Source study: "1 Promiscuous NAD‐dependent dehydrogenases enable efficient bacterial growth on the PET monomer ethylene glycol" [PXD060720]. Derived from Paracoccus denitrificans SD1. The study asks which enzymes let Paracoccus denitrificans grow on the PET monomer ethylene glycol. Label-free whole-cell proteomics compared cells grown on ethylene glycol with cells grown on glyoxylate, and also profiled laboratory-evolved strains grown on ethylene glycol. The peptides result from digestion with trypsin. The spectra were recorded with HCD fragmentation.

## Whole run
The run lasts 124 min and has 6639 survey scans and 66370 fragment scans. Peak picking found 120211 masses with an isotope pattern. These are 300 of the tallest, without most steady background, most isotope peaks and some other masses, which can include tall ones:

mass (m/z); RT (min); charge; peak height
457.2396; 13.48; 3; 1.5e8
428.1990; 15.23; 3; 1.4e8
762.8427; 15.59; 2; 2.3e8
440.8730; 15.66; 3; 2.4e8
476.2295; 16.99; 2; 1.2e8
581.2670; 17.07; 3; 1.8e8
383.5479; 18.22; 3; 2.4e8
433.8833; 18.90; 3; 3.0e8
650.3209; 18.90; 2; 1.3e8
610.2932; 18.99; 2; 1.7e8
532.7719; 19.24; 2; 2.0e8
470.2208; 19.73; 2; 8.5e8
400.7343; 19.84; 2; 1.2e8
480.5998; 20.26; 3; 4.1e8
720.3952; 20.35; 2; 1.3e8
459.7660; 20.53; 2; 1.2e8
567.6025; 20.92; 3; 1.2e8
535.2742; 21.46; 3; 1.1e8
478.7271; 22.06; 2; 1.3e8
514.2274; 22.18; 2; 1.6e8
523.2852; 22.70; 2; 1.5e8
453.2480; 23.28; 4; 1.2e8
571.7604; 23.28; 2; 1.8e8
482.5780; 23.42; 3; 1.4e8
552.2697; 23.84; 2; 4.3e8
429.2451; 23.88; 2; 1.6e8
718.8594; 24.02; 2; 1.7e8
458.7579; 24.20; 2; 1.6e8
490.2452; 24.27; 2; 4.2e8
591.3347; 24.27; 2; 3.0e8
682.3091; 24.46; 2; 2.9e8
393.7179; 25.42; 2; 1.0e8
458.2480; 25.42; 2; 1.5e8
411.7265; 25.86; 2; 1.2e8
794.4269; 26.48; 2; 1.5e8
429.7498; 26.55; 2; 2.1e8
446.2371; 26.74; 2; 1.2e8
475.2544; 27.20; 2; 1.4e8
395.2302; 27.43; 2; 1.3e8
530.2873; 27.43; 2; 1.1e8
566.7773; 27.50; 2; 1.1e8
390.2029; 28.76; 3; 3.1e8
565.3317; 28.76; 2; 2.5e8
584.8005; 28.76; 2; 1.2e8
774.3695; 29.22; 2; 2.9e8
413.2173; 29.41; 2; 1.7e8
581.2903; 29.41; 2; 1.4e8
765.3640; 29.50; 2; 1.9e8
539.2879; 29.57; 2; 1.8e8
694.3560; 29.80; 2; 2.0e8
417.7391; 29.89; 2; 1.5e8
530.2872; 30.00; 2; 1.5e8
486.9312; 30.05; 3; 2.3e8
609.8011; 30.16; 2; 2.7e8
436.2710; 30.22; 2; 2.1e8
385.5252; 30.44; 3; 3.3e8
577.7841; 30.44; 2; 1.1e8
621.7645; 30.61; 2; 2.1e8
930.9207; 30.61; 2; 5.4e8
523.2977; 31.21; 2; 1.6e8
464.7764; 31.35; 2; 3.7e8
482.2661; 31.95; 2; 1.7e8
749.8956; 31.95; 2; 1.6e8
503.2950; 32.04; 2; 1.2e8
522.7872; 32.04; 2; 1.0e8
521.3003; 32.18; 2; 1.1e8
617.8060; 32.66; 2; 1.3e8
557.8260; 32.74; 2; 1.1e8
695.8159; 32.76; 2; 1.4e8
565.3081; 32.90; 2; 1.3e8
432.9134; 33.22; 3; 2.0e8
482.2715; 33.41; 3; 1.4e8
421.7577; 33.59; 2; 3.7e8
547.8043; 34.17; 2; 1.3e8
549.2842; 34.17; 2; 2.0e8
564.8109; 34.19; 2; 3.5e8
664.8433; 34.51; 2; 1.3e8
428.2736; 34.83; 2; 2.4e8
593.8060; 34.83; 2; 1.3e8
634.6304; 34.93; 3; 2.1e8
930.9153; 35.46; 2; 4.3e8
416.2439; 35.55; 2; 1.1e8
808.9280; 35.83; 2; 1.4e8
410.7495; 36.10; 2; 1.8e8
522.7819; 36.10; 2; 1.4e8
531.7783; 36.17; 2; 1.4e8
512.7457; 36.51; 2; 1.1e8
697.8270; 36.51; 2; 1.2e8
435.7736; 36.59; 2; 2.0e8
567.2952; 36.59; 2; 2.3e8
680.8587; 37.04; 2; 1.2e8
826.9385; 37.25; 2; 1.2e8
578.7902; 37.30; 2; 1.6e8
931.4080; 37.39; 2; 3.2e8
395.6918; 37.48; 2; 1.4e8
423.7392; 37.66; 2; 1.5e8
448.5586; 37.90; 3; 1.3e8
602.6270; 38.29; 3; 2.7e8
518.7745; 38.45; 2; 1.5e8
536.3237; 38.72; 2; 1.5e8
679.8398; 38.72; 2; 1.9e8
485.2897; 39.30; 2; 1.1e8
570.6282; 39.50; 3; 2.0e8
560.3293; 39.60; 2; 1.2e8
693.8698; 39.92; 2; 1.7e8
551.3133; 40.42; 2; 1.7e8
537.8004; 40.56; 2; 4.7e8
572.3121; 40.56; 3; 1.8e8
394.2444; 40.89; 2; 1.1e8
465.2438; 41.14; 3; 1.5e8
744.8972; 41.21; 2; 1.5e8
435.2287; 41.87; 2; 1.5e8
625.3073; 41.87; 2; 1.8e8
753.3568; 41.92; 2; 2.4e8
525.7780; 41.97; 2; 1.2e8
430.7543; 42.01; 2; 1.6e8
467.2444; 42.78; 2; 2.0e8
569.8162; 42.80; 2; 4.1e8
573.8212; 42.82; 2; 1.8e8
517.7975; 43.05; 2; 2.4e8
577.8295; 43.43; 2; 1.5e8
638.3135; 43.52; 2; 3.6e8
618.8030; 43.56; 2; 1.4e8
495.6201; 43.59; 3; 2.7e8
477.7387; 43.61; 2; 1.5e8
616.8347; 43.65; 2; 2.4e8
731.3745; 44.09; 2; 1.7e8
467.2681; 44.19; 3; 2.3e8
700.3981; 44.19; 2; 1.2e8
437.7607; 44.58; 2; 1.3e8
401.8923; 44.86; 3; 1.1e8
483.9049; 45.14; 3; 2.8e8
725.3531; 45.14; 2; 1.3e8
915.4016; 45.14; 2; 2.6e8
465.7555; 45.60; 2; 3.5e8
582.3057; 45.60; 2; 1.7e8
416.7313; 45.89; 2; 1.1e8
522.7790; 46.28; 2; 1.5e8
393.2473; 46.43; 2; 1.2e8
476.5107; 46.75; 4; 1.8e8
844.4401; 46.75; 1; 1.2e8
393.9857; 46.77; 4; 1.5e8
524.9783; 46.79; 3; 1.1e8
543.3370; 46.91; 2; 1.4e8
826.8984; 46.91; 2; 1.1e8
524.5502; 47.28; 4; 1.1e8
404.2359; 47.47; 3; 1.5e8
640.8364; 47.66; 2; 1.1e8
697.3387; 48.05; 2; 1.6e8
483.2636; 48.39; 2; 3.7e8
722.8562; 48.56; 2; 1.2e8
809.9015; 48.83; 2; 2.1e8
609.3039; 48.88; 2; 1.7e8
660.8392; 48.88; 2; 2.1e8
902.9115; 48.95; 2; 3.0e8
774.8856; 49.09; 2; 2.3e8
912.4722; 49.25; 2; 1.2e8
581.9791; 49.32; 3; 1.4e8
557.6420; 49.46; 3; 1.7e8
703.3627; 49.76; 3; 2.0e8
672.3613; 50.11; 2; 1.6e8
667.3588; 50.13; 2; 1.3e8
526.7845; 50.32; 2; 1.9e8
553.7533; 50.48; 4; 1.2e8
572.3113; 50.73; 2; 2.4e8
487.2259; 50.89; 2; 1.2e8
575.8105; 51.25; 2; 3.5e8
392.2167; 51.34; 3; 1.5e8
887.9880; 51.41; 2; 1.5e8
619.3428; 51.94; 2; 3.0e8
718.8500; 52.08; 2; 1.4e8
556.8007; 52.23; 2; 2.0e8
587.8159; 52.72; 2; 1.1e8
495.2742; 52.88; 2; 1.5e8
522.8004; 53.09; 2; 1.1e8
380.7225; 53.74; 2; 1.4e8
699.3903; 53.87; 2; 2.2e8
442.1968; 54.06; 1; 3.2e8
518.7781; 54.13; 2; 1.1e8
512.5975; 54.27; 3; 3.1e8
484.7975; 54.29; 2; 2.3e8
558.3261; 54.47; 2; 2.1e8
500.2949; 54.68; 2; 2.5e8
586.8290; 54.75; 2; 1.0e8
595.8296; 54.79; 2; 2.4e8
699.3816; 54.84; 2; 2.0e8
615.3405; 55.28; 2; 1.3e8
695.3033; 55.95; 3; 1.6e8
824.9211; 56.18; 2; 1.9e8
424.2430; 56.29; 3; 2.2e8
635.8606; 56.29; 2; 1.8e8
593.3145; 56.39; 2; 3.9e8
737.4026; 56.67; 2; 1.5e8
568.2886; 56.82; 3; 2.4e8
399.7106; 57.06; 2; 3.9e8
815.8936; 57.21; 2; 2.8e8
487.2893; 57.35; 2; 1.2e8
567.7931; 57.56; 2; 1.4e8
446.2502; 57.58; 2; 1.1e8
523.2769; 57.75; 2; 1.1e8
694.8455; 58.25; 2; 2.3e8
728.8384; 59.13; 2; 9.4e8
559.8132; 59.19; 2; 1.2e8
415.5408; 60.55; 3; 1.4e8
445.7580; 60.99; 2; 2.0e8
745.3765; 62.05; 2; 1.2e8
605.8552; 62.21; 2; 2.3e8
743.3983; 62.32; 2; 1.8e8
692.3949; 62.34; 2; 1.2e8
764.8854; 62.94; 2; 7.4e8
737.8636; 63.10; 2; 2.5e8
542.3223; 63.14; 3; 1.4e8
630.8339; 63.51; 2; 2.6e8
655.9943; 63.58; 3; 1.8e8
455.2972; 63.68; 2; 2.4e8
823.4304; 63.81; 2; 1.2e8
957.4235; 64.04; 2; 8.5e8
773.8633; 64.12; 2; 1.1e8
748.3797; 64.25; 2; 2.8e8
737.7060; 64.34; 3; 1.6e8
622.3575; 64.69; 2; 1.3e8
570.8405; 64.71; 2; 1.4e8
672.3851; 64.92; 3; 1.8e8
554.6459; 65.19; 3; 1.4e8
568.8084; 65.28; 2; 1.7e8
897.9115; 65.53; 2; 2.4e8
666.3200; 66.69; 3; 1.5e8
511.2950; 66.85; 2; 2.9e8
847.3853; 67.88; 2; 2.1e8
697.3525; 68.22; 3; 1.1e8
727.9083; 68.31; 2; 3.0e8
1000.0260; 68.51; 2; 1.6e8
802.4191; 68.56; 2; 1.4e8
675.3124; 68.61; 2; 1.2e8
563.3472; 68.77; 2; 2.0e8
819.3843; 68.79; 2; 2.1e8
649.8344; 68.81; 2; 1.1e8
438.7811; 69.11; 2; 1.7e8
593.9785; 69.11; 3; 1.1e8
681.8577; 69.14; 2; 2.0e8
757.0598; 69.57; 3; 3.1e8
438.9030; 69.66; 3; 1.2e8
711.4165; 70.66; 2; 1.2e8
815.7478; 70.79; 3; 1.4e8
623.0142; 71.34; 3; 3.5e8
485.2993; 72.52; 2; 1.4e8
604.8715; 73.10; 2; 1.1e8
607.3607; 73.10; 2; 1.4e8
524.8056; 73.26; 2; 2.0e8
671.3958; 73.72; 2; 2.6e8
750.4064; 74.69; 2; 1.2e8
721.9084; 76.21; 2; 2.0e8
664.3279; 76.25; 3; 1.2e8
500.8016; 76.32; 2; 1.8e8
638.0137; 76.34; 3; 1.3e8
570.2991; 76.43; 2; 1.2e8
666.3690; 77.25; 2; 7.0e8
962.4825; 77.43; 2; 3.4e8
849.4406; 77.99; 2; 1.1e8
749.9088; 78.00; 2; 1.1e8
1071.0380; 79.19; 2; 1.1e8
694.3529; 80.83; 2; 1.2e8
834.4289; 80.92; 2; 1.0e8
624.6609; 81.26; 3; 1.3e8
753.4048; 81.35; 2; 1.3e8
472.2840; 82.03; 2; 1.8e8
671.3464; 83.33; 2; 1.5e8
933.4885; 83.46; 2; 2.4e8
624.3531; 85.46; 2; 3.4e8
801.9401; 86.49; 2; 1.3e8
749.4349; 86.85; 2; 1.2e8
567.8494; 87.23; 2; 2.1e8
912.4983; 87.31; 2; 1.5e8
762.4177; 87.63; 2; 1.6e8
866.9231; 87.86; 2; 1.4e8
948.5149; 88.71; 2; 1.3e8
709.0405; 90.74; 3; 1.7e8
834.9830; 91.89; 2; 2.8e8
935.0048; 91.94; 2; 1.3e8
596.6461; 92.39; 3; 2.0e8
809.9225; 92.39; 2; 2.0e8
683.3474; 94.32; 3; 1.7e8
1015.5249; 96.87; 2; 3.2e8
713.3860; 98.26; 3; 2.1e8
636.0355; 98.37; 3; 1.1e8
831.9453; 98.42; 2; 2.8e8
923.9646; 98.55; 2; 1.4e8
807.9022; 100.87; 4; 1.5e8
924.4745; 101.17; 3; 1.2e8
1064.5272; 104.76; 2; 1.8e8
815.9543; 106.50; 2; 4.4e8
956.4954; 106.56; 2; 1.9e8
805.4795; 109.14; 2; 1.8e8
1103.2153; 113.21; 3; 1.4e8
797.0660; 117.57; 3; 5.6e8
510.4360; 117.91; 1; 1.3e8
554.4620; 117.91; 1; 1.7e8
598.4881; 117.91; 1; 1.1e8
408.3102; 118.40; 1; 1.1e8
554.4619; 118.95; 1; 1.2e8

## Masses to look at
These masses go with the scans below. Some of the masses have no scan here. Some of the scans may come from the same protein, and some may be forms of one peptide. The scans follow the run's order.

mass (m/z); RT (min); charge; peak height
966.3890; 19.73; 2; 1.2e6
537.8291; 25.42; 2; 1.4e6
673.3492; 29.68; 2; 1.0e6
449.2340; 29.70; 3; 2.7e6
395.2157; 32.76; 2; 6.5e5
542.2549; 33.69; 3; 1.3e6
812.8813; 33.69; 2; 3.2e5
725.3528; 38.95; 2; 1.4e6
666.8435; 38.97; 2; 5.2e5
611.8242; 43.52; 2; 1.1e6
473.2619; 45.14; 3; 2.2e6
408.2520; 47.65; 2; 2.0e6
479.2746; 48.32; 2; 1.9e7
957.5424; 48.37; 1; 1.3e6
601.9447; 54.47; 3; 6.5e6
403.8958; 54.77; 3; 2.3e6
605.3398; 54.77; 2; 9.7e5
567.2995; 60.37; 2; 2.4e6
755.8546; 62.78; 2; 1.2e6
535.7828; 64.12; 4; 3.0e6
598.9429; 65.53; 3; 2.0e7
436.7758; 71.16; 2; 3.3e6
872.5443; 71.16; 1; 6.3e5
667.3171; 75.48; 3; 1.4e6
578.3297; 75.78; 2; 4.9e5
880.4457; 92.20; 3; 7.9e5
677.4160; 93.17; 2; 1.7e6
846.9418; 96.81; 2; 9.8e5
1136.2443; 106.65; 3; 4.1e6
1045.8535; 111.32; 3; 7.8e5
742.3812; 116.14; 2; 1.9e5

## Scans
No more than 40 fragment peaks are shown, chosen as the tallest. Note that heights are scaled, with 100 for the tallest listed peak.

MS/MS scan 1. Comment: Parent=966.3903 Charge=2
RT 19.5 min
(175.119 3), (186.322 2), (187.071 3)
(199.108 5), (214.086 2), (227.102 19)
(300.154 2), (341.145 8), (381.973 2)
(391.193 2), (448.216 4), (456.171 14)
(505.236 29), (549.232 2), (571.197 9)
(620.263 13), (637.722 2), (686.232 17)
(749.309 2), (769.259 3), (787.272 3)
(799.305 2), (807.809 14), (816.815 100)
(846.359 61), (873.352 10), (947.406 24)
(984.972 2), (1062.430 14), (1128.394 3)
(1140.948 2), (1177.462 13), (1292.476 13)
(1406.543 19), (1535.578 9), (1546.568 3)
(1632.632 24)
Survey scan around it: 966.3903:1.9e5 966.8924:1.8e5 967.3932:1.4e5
Peptide: unassigned

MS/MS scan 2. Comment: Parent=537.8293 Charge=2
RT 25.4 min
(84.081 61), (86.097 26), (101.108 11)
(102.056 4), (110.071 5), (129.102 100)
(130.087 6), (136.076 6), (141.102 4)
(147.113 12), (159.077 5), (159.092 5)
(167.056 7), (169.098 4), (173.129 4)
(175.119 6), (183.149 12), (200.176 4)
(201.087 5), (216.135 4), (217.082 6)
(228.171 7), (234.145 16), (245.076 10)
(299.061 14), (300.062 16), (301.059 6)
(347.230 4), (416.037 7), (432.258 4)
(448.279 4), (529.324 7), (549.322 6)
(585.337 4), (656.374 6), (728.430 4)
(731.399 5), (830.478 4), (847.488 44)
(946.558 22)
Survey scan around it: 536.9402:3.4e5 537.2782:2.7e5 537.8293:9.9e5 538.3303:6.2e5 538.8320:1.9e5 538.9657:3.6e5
Peptide: KVGGALTTLSK
Assignment confidence: firm, 99%
Identified fragments: 129.102: y1-18, 84.081: imm(K-17), 847.488: y9, 86.097: imm(L/I), 946.558: y10, 234.145: y2, 147.113: y1, 101.108: a1, 228.171: b2, 130.087: y1-17, 549.322: y5, 728.430: b8, 448.279: y4, 216.135: y2-18, 200.176: a2, 347.230: y3

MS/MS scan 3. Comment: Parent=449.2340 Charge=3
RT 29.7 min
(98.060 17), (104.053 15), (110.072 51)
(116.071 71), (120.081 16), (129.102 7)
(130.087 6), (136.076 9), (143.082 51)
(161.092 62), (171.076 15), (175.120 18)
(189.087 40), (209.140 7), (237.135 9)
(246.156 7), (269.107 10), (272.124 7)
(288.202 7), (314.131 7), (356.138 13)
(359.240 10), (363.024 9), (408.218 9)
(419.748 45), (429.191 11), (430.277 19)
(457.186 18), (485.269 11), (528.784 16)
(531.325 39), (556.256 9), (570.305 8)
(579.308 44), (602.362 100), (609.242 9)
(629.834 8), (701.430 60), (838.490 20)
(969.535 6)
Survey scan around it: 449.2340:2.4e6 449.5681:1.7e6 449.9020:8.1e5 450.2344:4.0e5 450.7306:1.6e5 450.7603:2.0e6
Peptide: STTSMHVATALAR
Assignment confidence: firm, 99%
Identified fragments: 602.362: y6, 161.092: a2, 701.430: y7, 110.072: imm(H), 419.748: y8^2, 579.308: y11^2, 189.087: b2, 531.325: y5, 838.490: y8, 430.277: y4, 175.120: y1, 457.186: internal-TSMH, 528.784: y10^2, 104.053: imm(M), 171.076: b2-18, 356.138: internal-SMH, 485.269: y9^2, 359.240: y3, 269.107: internal-MH, 237.135: internal-HV, 570.305: y11-18^2, 629.834: y12^2, 314.131: b6-18^2, 246.156: y2, 209.140: internal-HV-28, 272.124: b3-18, 969.535: y9

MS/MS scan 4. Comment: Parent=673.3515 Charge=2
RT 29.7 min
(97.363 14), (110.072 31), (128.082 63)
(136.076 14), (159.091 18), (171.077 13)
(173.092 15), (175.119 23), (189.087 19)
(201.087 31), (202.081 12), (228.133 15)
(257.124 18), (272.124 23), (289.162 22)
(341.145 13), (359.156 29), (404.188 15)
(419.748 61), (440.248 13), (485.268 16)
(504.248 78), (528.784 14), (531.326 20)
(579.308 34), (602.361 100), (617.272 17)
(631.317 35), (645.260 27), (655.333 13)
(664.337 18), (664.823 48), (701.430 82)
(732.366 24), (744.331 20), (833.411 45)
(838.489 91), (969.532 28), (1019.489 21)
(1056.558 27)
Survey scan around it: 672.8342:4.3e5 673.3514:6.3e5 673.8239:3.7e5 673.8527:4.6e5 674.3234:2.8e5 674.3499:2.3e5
The same neutral mass as scan 3, at another charge and at about the same time. The peaks in common include that scan's y6, y7, y8, y8^2, y9, y9^2, y10^2 and y11^2.
Peptide: STTSMHVATALAR
Assignment confidence: good, 90%
Identified fragments: 602.361: y6, 838.489: y8, 701.430: y7, 419.748: y8^2, 579.308: y11^2, 110.072: imm(H), 359.156: b4-18, 969.532: y9, 1056.558: y10, 645.260: b6, 175.119: y1, 272.124: b3-18, 744.331: b7, 531.326: y5, 189.087: b2, 664.337: precursor-18^2, 617.272: a6, 485.268: y9^2, 173.092: internal-AT, 528.784: y10^2, 171.077: b2-18
Probably co-isolated: QGAAWTTGAVDGGR, 2+, precursor 673.82. Ions: 257.124: b3, 289.162: y3, 404.188: y4, 631.317: y7, 732.366: y8, 833.411: y9, 1019.489: y10

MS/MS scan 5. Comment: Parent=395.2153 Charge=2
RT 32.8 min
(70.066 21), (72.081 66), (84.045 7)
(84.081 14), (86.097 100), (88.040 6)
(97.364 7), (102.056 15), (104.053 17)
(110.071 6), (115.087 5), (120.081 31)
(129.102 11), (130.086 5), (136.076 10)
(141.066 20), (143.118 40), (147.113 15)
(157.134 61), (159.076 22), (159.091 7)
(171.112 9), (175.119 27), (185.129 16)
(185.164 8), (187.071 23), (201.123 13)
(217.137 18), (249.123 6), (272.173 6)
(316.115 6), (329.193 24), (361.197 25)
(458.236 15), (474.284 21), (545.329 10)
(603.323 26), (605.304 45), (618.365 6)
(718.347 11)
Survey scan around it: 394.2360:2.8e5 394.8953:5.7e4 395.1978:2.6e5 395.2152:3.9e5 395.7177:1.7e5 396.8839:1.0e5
Peptide: ALFEGPR
Assignment confidence: firm, 99%
Identified fragments: 86.097: imm(L/I), 157.134: a2, 605.304: y5, 120.081: imm(F), 175.119: y1, 329.193: y3, 187.071: internal-EG, 159.076: internal-EG-28, 70.066: imm(P), 185.129: b2, 102.056: imm(E), 458.236: y4, 84.045: imm(E-18), 272.173: y2

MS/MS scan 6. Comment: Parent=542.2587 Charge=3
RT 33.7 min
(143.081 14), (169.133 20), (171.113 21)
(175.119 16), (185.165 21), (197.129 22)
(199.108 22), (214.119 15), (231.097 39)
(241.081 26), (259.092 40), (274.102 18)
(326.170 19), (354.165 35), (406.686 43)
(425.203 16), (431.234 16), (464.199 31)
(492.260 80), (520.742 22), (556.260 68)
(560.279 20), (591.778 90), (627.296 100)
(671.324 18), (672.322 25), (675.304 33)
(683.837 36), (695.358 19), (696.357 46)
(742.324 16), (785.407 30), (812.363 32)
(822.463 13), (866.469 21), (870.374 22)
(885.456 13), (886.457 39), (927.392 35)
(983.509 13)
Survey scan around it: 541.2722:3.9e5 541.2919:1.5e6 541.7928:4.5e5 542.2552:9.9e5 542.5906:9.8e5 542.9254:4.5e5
Peptide: EEIAAALDHDEAAGGR
Assignment confidence: firm, 99%
Identified fragments: 627.296: y13^2, 591.778: y12^2, 556.260: y11^2, 406.686: y8^2, 259.092: b2, 231.097: a2, 683.837: y14^2, 354.165: b3-18, 927.392: y9, 675.304: y7, 812.363: y8, 464.199: y9^2, 241.081: b2-18, 520.742: y10^2, 560.279: y6, 425.203: b4-18, 431.234: y5, 175.119: y1, 214.119: internal-AAA, 143.081: internal-AA

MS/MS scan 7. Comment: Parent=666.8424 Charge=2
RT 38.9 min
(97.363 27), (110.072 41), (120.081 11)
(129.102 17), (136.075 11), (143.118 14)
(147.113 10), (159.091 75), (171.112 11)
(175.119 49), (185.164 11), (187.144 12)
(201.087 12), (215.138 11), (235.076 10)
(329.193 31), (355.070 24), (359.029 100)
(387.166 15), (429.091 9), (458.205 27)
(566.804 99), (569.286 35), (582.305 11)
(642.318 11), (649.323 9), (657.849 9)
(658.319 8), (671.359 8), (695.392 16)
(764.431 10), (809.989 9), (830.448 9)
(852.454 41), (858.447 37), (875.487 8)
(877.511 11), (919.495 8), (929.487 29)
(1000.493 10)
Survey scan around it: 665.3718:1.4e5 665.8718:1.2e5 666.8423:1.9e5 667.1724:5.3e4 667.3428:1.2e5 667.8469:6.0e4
Peptide: AEWAYLNRPGR
Assignment confidence: fair, 75%
Could also be: something unlisted, speculative, 25%
Identified fragments: 566.804: y9^2, 159.091: imm(W), 175.119: y1, 329.193: y3, 929.487: y8-17, 458.205: b4, 695.392: y6-17, 387.166: b3, 201.087: b2, 136.075: imm(Y), 582.305: y5-17, 875.487: y7

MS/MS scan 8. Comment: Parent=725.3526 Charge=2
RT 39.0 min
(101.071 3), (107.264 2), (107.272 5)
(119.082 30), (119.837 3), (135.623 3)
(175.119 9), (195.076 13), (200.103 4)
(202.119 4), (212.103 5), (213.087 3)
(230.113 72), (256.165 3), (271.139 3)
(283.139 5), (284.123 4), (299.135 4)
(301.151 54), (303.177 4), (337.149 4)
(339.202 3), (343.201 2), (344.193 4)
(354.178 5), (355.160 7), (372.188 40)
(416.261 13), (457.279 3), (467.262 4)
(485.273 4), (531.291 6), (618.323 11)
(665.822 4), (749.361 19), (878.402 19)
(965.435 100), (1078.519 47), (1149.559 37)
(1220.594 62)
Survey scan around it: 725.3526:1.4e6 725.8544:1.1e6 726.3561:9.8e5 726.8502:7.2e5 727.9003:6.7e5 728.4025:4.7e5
Peptide: TQAAISEMSDIQR
Assignment confidence: firm, 99%
Identified fragments: 965.435: y8, 230.113: b2, 1220.594: y11, 301.151: b3, 1078.519: y9, 372.188: b4, 1149.559: y10, 878.402: y7, 749.361: y6, 416.261: y3, 618.323: y5, 175.119: y1, 355.160: b4-17, 531.291: y4, 354.178: b4-18, 212.103: b2-18, 283.139: b3-18, 344.193: a4, 467.262: b5-18, 485.273: b5, 284.123: b3-17, 665.822: y12-18^2, 303.177: y2, 200.103: internal-QA, 202.119: a2, 271.139: internal-QAA, 457.279: a5, 213.087: b2-17, 256.165: internal-AAI, 101.071: imm(Q)

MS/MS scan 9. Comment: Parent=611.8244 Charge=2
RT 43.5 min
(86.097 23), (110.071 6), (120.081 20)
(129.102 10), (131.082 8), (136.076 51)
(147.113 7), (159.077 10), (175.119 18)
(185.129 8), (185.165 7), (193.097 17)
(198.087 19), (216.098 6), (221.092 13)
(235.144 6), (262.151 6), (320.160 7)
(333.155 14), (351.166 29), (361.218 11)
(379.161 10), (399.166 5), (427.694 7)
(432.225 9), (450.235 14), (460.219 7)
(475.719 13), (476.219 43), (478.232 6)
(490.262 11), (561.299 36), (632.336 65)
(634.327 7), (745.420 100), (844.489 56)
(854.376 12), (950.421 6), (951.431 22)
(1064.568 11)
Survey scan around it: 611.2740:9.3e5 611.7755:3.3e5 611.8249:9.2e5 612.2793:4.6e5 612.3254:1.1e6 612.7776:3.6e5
Peptide: GTGYVLAAEVSR
Assignment confidence: firm, 99%
Identified fragments: 745.420: y7, 632.336: y6, 844.489: y8, 136.076: imm(Y), 561.299: y5, 351.166: a4, 86.097: imm(L/I), 198.087: b3-18, 175.119: y1, 193.097: internal-GY-28, 450.235: a5, 221.092: internal-GY, 361.218: y3, 490.262: y4, 1064.568: y10, 379.161: b4, 159.077: b2, 185.129: internal-LA, 131.082: a2, 320.160: internal-GYV, 460.219: b5-18, 478.232: b5, 262.151: y2, 216.098: b3

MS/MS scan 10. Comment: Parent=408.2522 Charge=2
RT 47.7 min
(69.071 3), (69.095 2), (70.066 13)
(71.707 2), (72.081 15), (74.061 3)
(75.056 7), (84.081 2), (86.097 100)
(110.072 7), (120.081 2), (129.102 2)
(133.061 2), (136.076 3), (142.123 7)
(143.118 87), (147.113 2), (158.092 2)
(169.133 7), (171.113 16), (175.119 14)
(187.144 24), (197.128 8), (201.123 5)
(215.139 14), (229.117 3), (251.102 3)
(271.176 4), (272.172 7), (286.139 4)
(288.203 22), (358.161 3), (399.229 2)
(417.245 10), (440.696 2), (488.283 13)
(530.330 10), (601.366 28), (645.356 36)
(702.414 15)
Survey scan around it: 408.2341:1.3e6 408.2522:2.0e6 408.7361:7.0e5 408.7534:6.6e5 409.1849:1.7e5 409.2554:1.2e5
Peptide: ITLAELR
Assignment confidence: good, 95%
Identified fragments: 86.097: imm(L/I), 601.366: y5, 187.144: a2, 288.203: y2, 702.414: y6, 175.119: y1, 215.139: b2, 488.283: y4, 417.245: y3, 197.128: b2-18, 271.176: y2-17, 74.061: imm(T), 158.092: y1-17

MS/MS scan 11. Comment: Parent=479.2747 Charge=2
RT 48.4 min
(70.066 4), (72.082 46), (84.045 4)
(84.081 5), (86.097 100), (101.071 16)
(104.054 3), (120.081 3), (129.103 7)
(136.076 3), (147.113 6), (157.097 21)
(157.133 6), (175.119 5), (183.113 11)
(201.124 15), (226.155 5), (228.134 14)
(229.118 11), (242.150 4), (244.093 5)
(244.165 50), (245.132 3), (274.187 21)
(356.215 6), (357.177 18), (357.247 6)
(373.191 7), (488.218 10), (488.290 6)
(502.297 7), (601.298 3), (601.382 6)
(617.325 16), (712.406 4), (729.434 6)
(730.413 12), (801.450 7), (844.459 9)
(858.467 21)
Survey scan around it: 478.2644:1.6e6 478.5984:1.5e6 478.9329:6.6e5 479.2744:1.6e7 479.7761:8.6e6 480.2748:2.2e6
Peptide: VGALDLDVR
Assignment confidence: good, 90%
Identified fragments: 86.097: imm(L/I), 72.082: imm(V), 274.187: y2, 858.467: y8, 157.097: b2, 617.325: y5, 228.134: b3, 730.413: y6, 502.297: y4, 129.103: a2, 801.450: y7, 175.119: y1, 242.150: internal-GAL, 712.406: y6-18
Probably co-isolated: LDQIMIPK, 2+, precursor 479.28. Ions: 147.113: y1, 229.118: b2, 244.165: y2, 357.177: b3, 357.247: y3, 488.290: y4, 601.298: b5, 729.434: y6, 844.459: y7

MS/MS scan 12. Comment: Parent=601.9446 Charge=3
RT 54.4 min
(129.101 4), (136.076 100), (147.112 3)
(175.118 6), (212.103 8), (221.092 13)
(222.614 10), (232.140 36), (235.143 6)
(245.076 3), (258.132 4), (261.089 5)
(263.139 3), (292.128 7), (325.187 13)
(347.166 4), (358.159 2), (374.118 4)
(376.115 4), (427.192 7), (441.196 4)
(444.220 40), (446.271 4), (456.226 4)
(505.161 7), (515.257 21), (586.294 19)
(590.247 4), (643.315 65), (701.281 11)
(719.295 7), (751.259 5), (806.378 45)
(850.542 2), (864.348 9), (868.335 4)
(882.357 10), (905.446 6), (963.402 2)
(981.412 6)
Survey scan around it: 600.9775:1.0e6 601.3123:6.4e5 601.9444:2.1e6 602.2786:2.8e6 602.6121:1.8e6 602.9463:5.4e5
Peptide: NVGLSCM[+15.9949]DAPIWGPDGR
Assignment confidence: speculative, 25%
Could also be: something unlisted, fair, 75%
Identified fragments: 444.220: y4, 232.140: y2, 222.614: y4^2, 427.192: y4-17, 175.118: y1, 347.166: y3

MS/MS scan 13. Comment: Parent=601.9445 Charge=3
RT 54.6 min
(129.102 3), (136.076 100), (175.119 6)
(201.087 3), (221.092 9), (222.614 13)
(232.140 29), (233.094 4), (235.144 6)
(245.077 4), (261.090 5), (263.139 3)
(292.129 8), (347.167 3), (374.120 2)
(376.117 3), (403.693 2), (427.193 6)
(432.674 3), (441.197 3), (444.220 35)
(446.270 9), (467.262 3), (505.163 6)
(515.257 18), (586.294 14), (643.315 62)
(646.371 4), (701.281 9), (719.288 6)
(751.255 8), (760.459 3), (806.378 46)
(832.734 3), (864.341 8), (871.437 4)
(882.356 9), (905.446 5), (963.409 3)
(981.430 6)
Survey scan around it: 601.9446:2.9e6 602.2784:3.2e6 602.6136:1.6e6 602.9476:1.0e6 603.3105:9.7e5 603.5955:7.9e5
Peptide: NVGLSCM[+15.9949]DAPIWGPDGR
Assignment confidence: tentative, 40%
Could also be: something unlisted, tentative, 60%
Identified fragments: 444.220: y4, 232.140: y2, 222.614: y4^2, 175.119: y1, 427.193: y4-17, 347.167: y3

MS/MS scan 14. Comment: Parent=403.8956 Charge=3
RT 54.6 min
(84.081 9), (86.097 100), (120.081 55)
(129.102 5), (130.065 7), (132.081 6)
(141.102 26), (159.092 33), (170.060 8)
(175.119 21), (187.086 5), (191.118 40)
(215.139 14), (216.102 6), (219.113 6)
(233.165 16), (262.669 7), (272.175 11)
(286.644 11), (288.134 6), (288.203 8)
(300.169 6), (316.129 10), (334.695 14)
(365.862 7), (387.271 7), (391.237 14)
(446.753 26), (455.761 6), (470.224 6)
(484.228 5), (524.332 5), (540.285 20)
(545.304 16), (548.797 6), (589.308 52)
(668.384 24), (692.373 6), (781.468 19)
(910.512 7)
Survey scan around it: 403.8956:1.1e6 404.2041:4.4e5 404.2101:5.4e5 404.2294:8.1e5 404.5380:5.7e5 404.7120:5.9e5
Peptide: IWELGSHVIR
Assignment confidence: firm, 99%
Identified fragments: 86.097: imm(L/I), 159.092: imm(W), 446.753: y8-18^2, 668.384: y6, 175.119: y1, 540.285: y9-17^2, 781.468: y7, 391.237: y7^2, 334.695: y6^2, 272.175: a2, 316.129: internal-WE, 288.203: y2, 262.669: y4^2, 387.271: y3, 910.512: y8, 455.761: y8^2, 548.797: y9^2, 288.134: internal-WE-28, 300.169: b2, 524.332: y4

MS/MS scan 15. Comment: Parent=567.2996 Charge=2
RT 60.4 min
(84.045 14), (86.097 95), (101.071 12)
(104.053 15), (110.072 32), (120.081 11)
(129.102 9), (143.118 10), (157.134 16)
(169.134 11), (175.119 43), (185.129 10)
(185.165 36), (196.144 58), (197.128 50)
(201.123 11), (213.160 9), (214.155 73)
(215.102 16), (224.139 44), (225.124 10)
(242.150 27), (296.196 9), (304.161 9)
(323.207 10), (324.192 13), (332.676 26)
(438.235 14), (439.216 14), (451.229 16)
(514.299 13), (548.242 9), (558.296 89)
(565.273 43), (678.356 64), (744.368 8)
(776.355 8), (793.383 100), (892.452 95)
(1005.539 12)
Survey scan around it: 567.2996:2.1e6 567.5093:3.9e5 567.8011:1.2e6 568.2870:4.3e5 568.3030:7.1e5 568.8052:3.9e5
Peptide: QLVDLNFER
Assignment confidence: firm, 99%
Identified fragments: 793.383: y6, 86.097: imm(L/I), 892.452: y7, 558.296: precursor-18^2, 214.155: a2, 678.356: y5, 224.139: b2-18, 175.119: y1, 565.273: y4, 185.165: internal-LV-28, 242.150: b2, 451.229: y3, 215.102: internal-VD, 439.216: b4-17, 438.235: b4-18, 84.045: imm(E-18), 324.192: b3-17, 1005.539: y8, 101.071: a1, 120.081: imm(F), 323.207: b3-18, 225.124: b2-17, 213.160: internal-LV, 304.161: y2, 548.242: y4-17, 776.355: y6-17

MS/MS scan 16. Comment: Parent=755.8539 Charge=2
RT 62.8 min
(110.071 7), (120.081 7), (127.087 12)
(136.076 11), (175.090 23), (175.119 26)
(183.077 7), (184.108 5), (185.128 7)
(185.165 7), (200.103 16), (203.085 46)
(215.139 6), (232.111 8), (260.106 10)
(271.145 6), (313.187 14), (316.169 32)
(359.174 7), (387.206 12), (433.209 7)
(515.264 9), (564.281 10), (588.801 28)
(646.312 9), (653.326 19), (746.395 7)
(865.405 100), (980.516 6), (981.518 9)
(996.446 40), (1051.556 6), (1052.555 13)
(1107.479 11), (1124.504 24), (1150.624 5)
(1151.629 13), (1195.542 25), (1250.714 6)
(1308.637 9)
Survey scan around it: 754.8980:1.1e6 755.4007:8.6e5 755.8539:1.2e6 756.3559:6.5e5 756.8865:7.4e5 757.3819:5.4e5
Peptide: AMLAQMPDSYLDR
Assignment confidence: firm, 99%
Identified fragments: 865.405: y7, 203.085: b2, 996.446: y8, 316.169: b3, 175.119: y1, 1195.542: y10, 1124.504: y9, 175.090: a2, 653.326: y5, 200.103: internal-AQ, 313.187: internal-LAQ, 387.206: b4, 136.076: imm(Y), 1107.479: y9-17, 646.312: b6, 515.264: b5, 1308.637: y11, 433.209: y7^2, 185.128: internal-LA
Probably co-isolated: QMVVATTFASNIAR, 2+, precursor 754.90. Ions: 260.106: b2, 359.174: b3, 980.516: y9, 1051.556: y10, 1150.624: y11

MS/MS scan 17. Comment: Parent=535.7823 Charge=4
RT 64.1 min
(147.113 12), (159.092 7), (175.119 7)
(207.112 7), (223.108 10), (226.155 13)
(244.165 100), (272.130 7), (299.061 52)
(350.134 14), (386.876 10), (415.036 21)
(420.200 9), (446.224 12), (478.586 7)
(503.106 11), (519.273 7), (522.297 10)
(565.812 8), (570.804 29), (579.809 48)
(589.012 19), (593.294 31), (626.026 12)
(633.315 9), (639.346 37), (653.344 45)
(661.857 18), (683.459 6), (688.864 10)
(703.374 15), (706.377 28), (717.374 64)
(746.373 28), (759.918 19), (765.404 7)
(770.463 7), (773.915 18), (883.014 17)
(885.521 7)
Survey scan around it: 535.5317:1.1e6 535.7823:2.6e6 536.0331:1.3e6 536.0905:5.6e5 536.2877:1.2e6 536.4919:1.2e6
Peptide: unknown

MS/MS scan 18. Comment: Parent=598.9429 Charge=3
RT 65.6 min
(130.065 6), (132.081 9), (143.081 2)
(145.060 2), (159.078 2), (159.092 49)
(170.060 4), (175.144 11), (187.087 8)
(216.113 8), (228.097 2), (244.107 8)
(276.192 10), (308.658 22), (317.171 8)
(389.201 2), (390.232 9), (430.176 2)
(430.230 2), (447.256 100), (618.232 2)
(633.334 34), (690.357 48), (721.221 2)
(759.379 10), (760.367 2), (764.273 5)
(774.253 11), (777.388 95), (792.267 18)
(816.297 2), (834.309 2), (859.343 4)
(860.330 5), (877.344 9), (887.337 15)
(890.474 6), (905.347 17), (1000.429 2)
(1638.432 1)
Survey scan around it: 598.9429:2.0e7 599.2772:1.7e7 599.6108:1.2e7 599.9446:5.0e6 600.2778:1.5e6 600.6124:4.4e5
Peptide: unidentified

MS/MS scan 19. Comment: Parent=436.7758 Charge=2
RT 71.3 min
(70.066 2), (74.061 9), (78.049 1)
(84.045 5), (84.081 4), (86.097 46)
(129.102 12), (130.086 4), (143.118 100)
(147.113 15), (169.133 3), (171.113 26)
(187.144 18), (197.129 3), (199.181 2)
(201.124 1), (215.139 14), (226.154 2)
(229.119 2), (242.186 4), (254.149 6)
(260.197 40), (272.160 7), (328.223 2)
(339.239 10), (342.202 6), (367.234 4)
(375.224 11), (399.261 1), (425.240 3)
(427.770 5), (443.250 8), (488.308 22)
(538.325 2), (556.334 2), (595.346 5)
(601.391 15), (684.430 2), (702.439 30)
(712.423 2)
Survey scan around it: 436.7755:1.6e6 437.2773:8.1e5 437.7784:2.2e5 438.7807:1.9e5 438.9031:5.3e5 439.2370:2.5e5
Peptide: GLTLLDLK
Assignment confidence: firm, 99%
Identified fragments: 143.118: a2, 86.097: imm(L/I), 260.197: y2, 702.439: y6, 171.113: b2, 488.308: y4, 187.144: internal-LT-28, 147.113: y1, 601.391: y5, 215.139: internal-LT, 129.102: y1-18, 375.224: y3, 74.061: imm(T), 443.250: internal-TLLD, 272.160: b3, 342.202: internal-LLD, 254.149: b3-18, 427.770: precursor-18^2, 595.346: b6-18, 130.086: y1-17, 84.081: imm(K-17), 367.234: b4-18, 242.186: y2-18, 197.129: internal-LT-18, 229.119: internal-LD, 684.430: y6-18, 328.223: internal-LTL, 399.261: y7-18^2, 201.124: internal-LD-28

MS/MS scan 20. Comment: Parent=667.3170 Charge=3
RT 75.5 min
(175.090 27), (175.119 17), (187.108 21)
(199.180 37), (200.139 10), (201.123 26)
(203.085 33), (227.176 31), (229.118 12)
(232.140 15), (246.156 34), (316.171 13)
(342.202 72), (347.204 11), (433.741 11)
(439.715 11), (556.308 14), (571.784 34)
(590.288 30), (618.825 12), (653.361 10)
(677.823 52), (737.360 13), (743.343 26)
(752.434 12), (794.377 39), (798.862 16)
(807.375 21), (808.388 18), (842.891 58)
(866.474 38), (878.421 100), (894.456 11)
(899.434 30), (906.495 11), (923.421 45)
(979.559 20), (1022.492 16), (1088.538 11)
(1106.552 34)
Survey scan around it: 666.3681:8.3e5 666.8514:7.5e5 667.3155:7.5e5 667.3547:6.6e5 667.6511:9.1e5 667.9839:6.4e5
Against scan 16, this peptide measures about 489.24 Da heavier. The peaks in common include scan 16's b2, b3 and y1. Shifted by that mass, divided by the ion's charge: scan 16's y7^2 to 677.823 (y11^2 here).
Peptide: AMLAQMPDSYLDRFEGR
Assignment confidence: firm, 99%
Identified fragments: 842.891: y14^2, 677.823: y11^2, 571.784: y9^2, 203.085: b2, 899.434: y15^2, 175.090: a2, 807.375: y13^2, 175.119: y1, 798.862: y13-17^2, 232.140: y2, 316.171: b3
Probably co-isolated: KNVVDPVNIVEGFGADTAR, 3+, precursor 667.68. Ions: 246.156: y2, 347.204: y3, 556.308: b5, 590.288: y6, 653.361: b6, 737.360: y7, 752.434: b7, 794.377: y8, 866.474: b8, 923.421: y9, 979.559: b9, 1022.492: y10

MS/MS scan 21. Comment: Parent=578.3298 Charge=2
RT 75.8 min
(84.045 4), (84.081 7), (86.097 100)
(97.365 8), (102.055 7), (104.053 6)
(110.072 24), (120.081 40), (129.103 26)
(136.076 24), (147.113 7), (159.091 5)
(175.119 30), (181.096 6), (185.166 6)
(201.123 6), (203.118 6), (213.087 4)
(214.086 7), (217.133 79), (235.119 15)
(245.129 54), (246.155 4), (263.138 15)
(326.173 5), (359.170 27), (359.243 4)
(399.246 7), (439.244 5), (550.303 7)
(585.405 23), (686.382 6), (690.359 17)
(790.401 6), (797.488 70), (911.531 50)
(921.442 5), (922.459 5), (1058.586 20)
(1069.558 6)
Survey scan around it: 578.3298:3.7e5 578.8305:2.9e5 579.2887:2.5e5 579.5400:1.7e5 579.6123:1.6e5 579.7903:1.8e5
Peptide: PFNPDLLLAR
Assignment confidence: firm, 99%
Identified fragments: 86.097: imm(L/I), 217.133: a2, 797.488: y7, 245.129: b2, 911.531: y8, 120.081: imm(F), 175.119: y1, 359.170: b3, 585.405: y5, 1058.586: y9, 399.246: y7^2, 326.173: internal-PDL, 359.243: y3, 213.087: internal-PD, 246.155: y2

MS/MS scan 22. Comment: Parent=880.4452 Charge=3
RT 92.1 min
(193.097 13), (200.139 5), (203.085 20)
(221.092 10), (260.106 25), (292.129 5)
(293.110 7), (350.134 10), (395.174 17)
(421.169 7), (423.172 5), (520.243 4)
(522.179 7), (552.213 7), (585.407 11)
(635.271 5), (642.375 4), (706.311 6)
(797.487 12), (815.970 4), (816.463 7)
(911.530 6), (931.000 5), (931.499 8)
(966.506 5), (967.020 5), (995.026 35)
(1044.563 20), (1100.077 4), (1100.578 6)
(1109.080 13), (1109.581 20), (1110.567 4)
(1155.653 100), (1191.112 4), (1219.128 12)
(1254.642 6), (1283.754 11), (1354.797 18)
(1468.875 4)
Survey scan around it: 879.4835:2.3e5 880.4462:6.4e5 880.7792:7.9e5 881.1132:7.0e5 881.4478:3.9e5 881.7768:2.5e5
Compared with scan 21, this peptide measures about 1483.67 Da heavier. The peaks in common include that scan's y5, y7 and y8.
Peptide: MAGYEVGADDYIAKPFNPDLLLAR
Assignment confidence: firm, 99%
Identified fragments: 1155.653: y10, 995.026: y18^2, 260.106: b3, 1044.563: y19^2, 1109.581: y20^2 13C, 203.085: b2, 1354.797: y12, 395.174: a4, 1109.080: y20^2, 193.097: internal-GY-28, 797.487: y7, 1219.128: y22^2, 585.407: y5, 1283.754: y11, 221.092: internal-GY, 350.134: internal-GYE, 931.499: y16^2 13C, 421.169: internal-AGYE, 552.213: b5, 1100.578: y20-17^2, 1254.642: y23^2, 911.530: y8, 292.129: internal-AGY, 966.506: y17^2, 200.139: internal-AK, 423.172: b4, 931.000: y16^2, 1100.077: y20-18^2, 642.375: y11^2, 815.970: y14^2

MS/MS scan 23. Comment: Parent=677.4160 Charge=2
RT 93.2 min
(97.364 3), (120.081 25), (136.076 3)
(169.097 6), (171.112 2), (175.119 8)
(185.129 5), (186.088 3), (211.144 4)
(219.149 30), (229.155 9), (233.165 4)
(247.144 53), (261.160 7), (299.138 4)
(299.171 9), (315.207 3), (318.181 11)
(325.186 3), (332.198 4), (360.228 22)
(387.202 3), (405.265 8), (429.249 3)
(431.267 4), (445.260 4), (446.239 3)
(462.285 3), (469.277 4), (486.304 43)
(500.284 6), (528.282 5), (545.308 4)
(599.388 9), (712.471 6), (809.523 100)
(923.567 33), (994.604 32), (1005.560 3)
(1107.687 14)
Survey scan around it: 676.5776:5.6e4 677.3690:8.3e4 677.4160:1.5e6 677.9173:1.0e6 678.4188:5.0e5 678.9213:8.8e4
Peptide: VFLANPLIPLTR
Assignment confidence: firm, 99%
Identified fragments: 809.523: y7, 247.144: b2, 486.304: y4, 923.567: y8, 994.604: y9, 219.149: a2, 120.081: imm(F), 360.228: b3, 1107.687: y10, 599.388: y5, 299.171: internal-LAN, 405.265: y7^2, 175.119: y1, 261.160: internal-FL, 712.471: y6, 185.129: internal-LA, 528.282: b5-17, 233.165: internal-FL-28, 332.198: internal-FLA, 431.267: b4, 469.277: y4-17, 211.144: internal-PL, 545.308: b5, 446.239: internal-FLAN, 325.186: internal-NPL, 462.285: y8^2, 186.088: internal-AN

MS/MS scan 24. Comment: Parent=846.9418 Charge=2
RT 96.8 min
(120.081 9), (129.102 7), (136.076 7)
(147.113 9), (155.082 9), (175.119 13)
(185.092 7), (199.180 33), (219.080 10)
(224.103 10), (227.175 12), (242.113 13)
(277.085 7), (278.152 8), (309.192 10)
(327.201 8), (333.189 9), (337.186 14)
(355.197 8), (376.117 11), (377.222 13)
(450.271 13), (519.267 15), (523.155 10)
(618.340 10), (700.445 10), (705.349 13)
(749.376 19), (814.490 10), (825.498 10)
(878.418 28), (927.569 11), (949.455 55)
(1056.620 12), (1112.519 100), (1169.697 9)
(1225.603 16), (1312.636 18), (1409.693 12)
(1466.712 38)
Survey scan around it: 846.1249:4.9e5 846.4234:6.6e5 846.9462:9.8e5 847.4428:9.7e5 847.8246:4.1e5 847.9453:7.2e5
Peptide: ILGPSIYAEMVWSAR
Assignment confidence: firm, 99%
Identified fragments: 1112.519: y9, 949.455: y8, 1466.712: y13, 199.180: a2, 878.418: y7, 749.376: y6, 1312.636: y11, 1225.603: y10, 519.267: y4, 175.119: y1, 450.271: b5-18, 705.349: y12^2, 242.113: internal-GPS, 227.175: b2, 1409.693: y12, 618.340: y5, 224.103: internal-GPS-18, 155.082: internal-GP, 333.189: y3, 355.197: internal-LGPS, 136.076: imm(Y), 185.092: internal-PS
Probably co-isolated: DMEM[Oxidation]LEINPLIVMK, 2+, precursor 846.42. Ions: 147.113: y1, 278.152: y2, 376.117: b3, 377.222: y3, 523.155: b4, 700.445: y6, 814.490: y7, 927.569: y8, 1169.697: y10

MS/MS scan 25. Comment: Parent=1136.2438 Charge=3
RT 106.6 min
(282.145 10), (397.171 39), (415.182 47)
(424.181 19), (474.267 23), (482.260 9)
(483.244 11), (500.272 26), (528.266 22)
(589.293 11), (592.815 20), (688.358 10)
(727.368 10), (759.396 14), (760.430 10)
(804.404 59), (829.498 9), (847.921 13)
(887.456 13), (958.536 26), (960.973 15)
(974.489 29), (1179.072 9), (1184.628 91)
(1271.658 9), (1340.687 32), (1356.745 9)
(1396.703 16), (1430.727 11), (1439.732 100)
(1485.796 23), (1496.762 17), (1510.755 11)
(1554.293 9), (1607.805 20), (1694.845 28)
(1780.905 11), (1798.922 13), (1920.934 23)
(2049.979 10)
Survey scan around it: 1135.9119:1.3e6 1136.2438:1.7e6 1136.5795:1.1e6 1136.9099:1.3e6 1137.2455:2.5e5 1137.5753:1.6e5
Peptide: EGLDLPTPLLGHLEPESPGGPDPLSQAVDALDR isolated at M+1
Assignment confidence: firm, 99%
Identified fragments: 1439.732: y28^2, 1184.628: y11, 804.404: y16^2, 415.182: b4, 397.171: b4-18, 1340.687: y26^2, 974.489: y9, 1694.845: y17, 500.272: a5, 1920.934: y19, 474.267: y4, 1485.796: b14, 528.266: b5, 592.815: y11^2, 1607.805: y16, 424.181: internal-PGGPD, 1396.703: y13, 960.973: y19^2, 759.396: y7, 847.921: y17^2, 1798.922: b17, 887.456: y8, 589.293: y5, 1510.755: y15, 1430.727: y28-18^2, 1780.905: b17-18, 727.368: y14^2, 282.145: b3-18, 688.358: y6, 2049.979: y20, 1179.072: y23^2, 1356.745: b13

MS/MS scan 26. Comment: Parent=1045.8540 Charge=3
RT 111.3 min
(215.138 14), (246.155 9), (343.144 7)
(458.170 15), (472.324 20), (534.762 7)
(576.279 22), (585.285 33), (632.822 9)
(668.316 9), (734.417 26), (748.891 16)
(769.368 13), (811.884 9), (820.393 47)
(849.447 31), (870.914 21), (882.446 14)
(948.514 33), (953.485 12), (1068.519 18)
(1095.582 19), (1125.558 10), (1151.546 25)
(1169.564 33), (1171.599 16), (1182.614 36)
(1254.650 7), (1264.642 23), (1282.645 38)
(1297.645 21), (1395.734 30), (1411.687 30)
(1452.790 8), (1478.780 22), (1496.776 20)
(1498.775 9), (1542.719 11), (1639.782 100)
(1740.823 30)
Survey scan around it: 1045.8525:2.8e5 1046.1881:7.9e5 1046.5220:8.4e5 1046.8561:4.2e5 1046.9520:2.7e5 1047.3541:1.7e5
Peptide: LSQMAHTLADTLITPMNDSFVDFDLLAR
Assignment confidence: firm, 99%
Identified fragments: 1639.782: y14, 820.393: y14^2, 1282.645: b12, 1182.614: y10, 1169.564: b11, 948.514: y8, 585.285: b11^2, 849.447: y7, 1411.687: y12, 1395.734: b13, 1740.823: y15, 734.417: y6, 1151.546: b11-18, 1264.642: b12-18, 1478.780: b14-18, 576.279: b11-18^2, 1297.645: y11, 870.914: y15^2, 1496.776: b14, 472.324: y4, 1095.582: y9, 1068.519: b10, 748.891: b14^2, 458.170: internal-PMND, 882.446: b8, 215.138: internal-TL, 769.368: b7, 953.485: b9, 1542.719: y13, 246.155: y2, 811.884: y14-17^2, 668.316: b6, 632.822: b12-18^2, 1254.650: a12, 343.144: internal-PMN, 534.762: b10^2

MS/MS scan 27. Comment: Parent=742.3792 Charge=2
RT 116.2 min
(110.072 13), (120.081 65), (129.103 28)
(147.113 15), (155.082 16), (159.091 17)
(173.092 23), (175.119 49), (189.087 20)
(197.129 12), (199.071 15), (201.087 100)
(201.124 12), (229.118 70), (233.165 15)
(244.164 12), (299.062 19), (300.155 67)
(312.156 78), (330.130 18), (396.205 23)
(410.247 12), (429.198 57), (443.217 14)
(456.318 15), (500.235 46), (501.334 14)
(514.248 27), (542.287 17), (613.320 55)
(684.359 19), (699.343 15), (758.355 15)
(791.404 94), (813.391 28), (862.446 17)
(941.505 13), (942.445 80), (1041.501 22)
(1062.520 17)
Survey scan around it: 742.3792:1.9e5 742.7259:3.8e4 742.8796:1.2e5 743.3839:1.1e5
Peptide: no confident match

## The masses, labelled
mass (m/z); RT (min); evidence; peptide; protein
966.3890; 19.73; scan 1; unknown; -
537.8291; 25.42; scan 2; KVGGALTTLSK; Chromosome partitioning protein (A1B8V9)
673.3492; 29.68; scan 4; STTSMHVATALAR; Chromosome partitioning protein (A1B8V9)
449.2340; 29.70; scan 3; STTSMHVATALAR; Chromosome partitioning protein (A1B8V9)
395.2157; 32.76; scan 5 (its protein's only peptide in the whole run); ALFEGPR; Transcriptional regulator, TetR family (A1AZT6) (rests on one peptide)
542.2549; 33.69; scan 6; EEIAAALDHDEAAGGR; Two component transcriptional regulator, winged helix family (A1B7I0)
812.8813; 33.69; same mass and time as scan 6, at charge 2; EEIAAALDHDEAAGGR; Two component transcriptional regulator, winged helix family (A1B7I0)
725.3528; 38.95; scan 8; TQAAISEMSDIQR; Cell division protein FtsL (A1AZK2)
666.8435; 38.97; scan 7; AEWAYLNRPGR (uncertain); Cell division protein FtsL (A1AZK2), if the peptide is right
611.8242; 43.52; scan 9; GTGYVLAAEVSR; Two component transcriptional regulator, winged helix family (A1B7I0)
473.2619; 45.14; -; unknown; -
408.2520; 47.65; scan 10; ITLAELR; Transcriptional regulator, IclR family (A1BAX3)
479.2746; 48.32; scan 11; VGALDLDVR; Chromosome partitioning protein (A1B8V9)
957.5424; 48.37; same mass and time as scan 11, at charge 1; VGALDLDVR; Chromosome partitioning protein (A1B8V9)
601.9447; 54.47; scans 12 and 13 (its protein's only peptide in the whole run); NVGLSCM[+15.9949]DAPIWGPDGR (only a guess); Sigma-54-dependent Fis family transcriptional regulator (A0A533I2E3), if the peptide is right (rests on one peptide)
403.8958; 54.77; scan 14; IWELGSHVIR; Transcriptional regulator, IclR family (A1BAX3)
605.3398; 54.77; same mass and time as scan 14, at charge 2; IWELGSHVIR; Transcriptional regulator, IclR family (A1BAX3)
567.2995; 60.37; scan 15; QLVDLNFER; Cell division protein FtsL (A1AZK2)
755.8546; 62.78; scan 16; AMLAQMPDSYLDR; Transcriptional regulator, IclR family (A1BAX3)
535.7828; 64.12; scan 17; unknown; -
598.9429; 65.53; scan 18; unknown; -
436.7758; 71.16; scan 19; GLTLLDLK; Chromosome partitioning protein (A1B8V9)
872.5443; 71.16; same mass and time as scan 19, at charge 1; GLTLLDLK; Chromosome partitioning protein (A1B8V9)
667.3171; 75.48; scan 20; AMLAQMPDSYLDRFEGR; Transcriptional regulator, IclR family (A1BAX3)
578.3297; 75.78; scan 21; PFNPDLLLAR; Two component transcriptional regulator, winged helix family (A1B7I0)
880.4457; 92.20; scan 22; MAGYEVGADDYIAKPFNPDLLLAR; Two component transcriptional regulator, winged helix family (A1B7I0)
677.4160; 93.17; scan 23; VFLANPLIPLTR; Two component transcriptional regulator, winged helix family (A1B7I0)
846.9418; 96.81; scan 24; ILGPSIYAEMVWSAR; Chromosome partitioning protein (A1B8V9)
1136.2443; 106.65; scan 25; EGLDLPTPLLGHLEPESPGGPDPLSQAVDALDR isolated at M+1; Chromosome partitioning protein (A1B8V9)
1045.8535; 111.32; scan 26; LSQMAHTLADTLITPMNDSFVDFDLLAR; Chromosome partitioning protein (A1B8V9)
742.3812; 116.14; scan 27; unknown; -

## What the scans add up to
- Scans 2, 3, 4, 11, 19, 24, 25 and 26: 7 peptides of Chromosome partitioning protein (Pden_3887, A1B8V9). These scans cover residues 17-29, 34-42, 60-92, 108-135, 142-156, 186-196 and 219-226 of its 260 residues.
- Scans 6, 9, 21, 22 and 23: 5 peptides of Two component transcriptional regulator, winged helix family (Pden_3403, A1B7I0). These scans cover residues 90-113, 170-197 and 220-231 of its 234 residues.
- Scans 8 and 15: 2 peptides of Cell division protein FtsL (Pden_0584, A1AZK2). These scans cover residues 27-39 and 66-74 of its 127 residues. Scan 7 may belong here too.
- Scans 10, 14, 16 and 20: 4 peptides of Transcriptional regulator, IclR family (Pden_4604, A1BAX3). These scans cover residues 66-75, 140-156 and 166-172 of its 251 residues.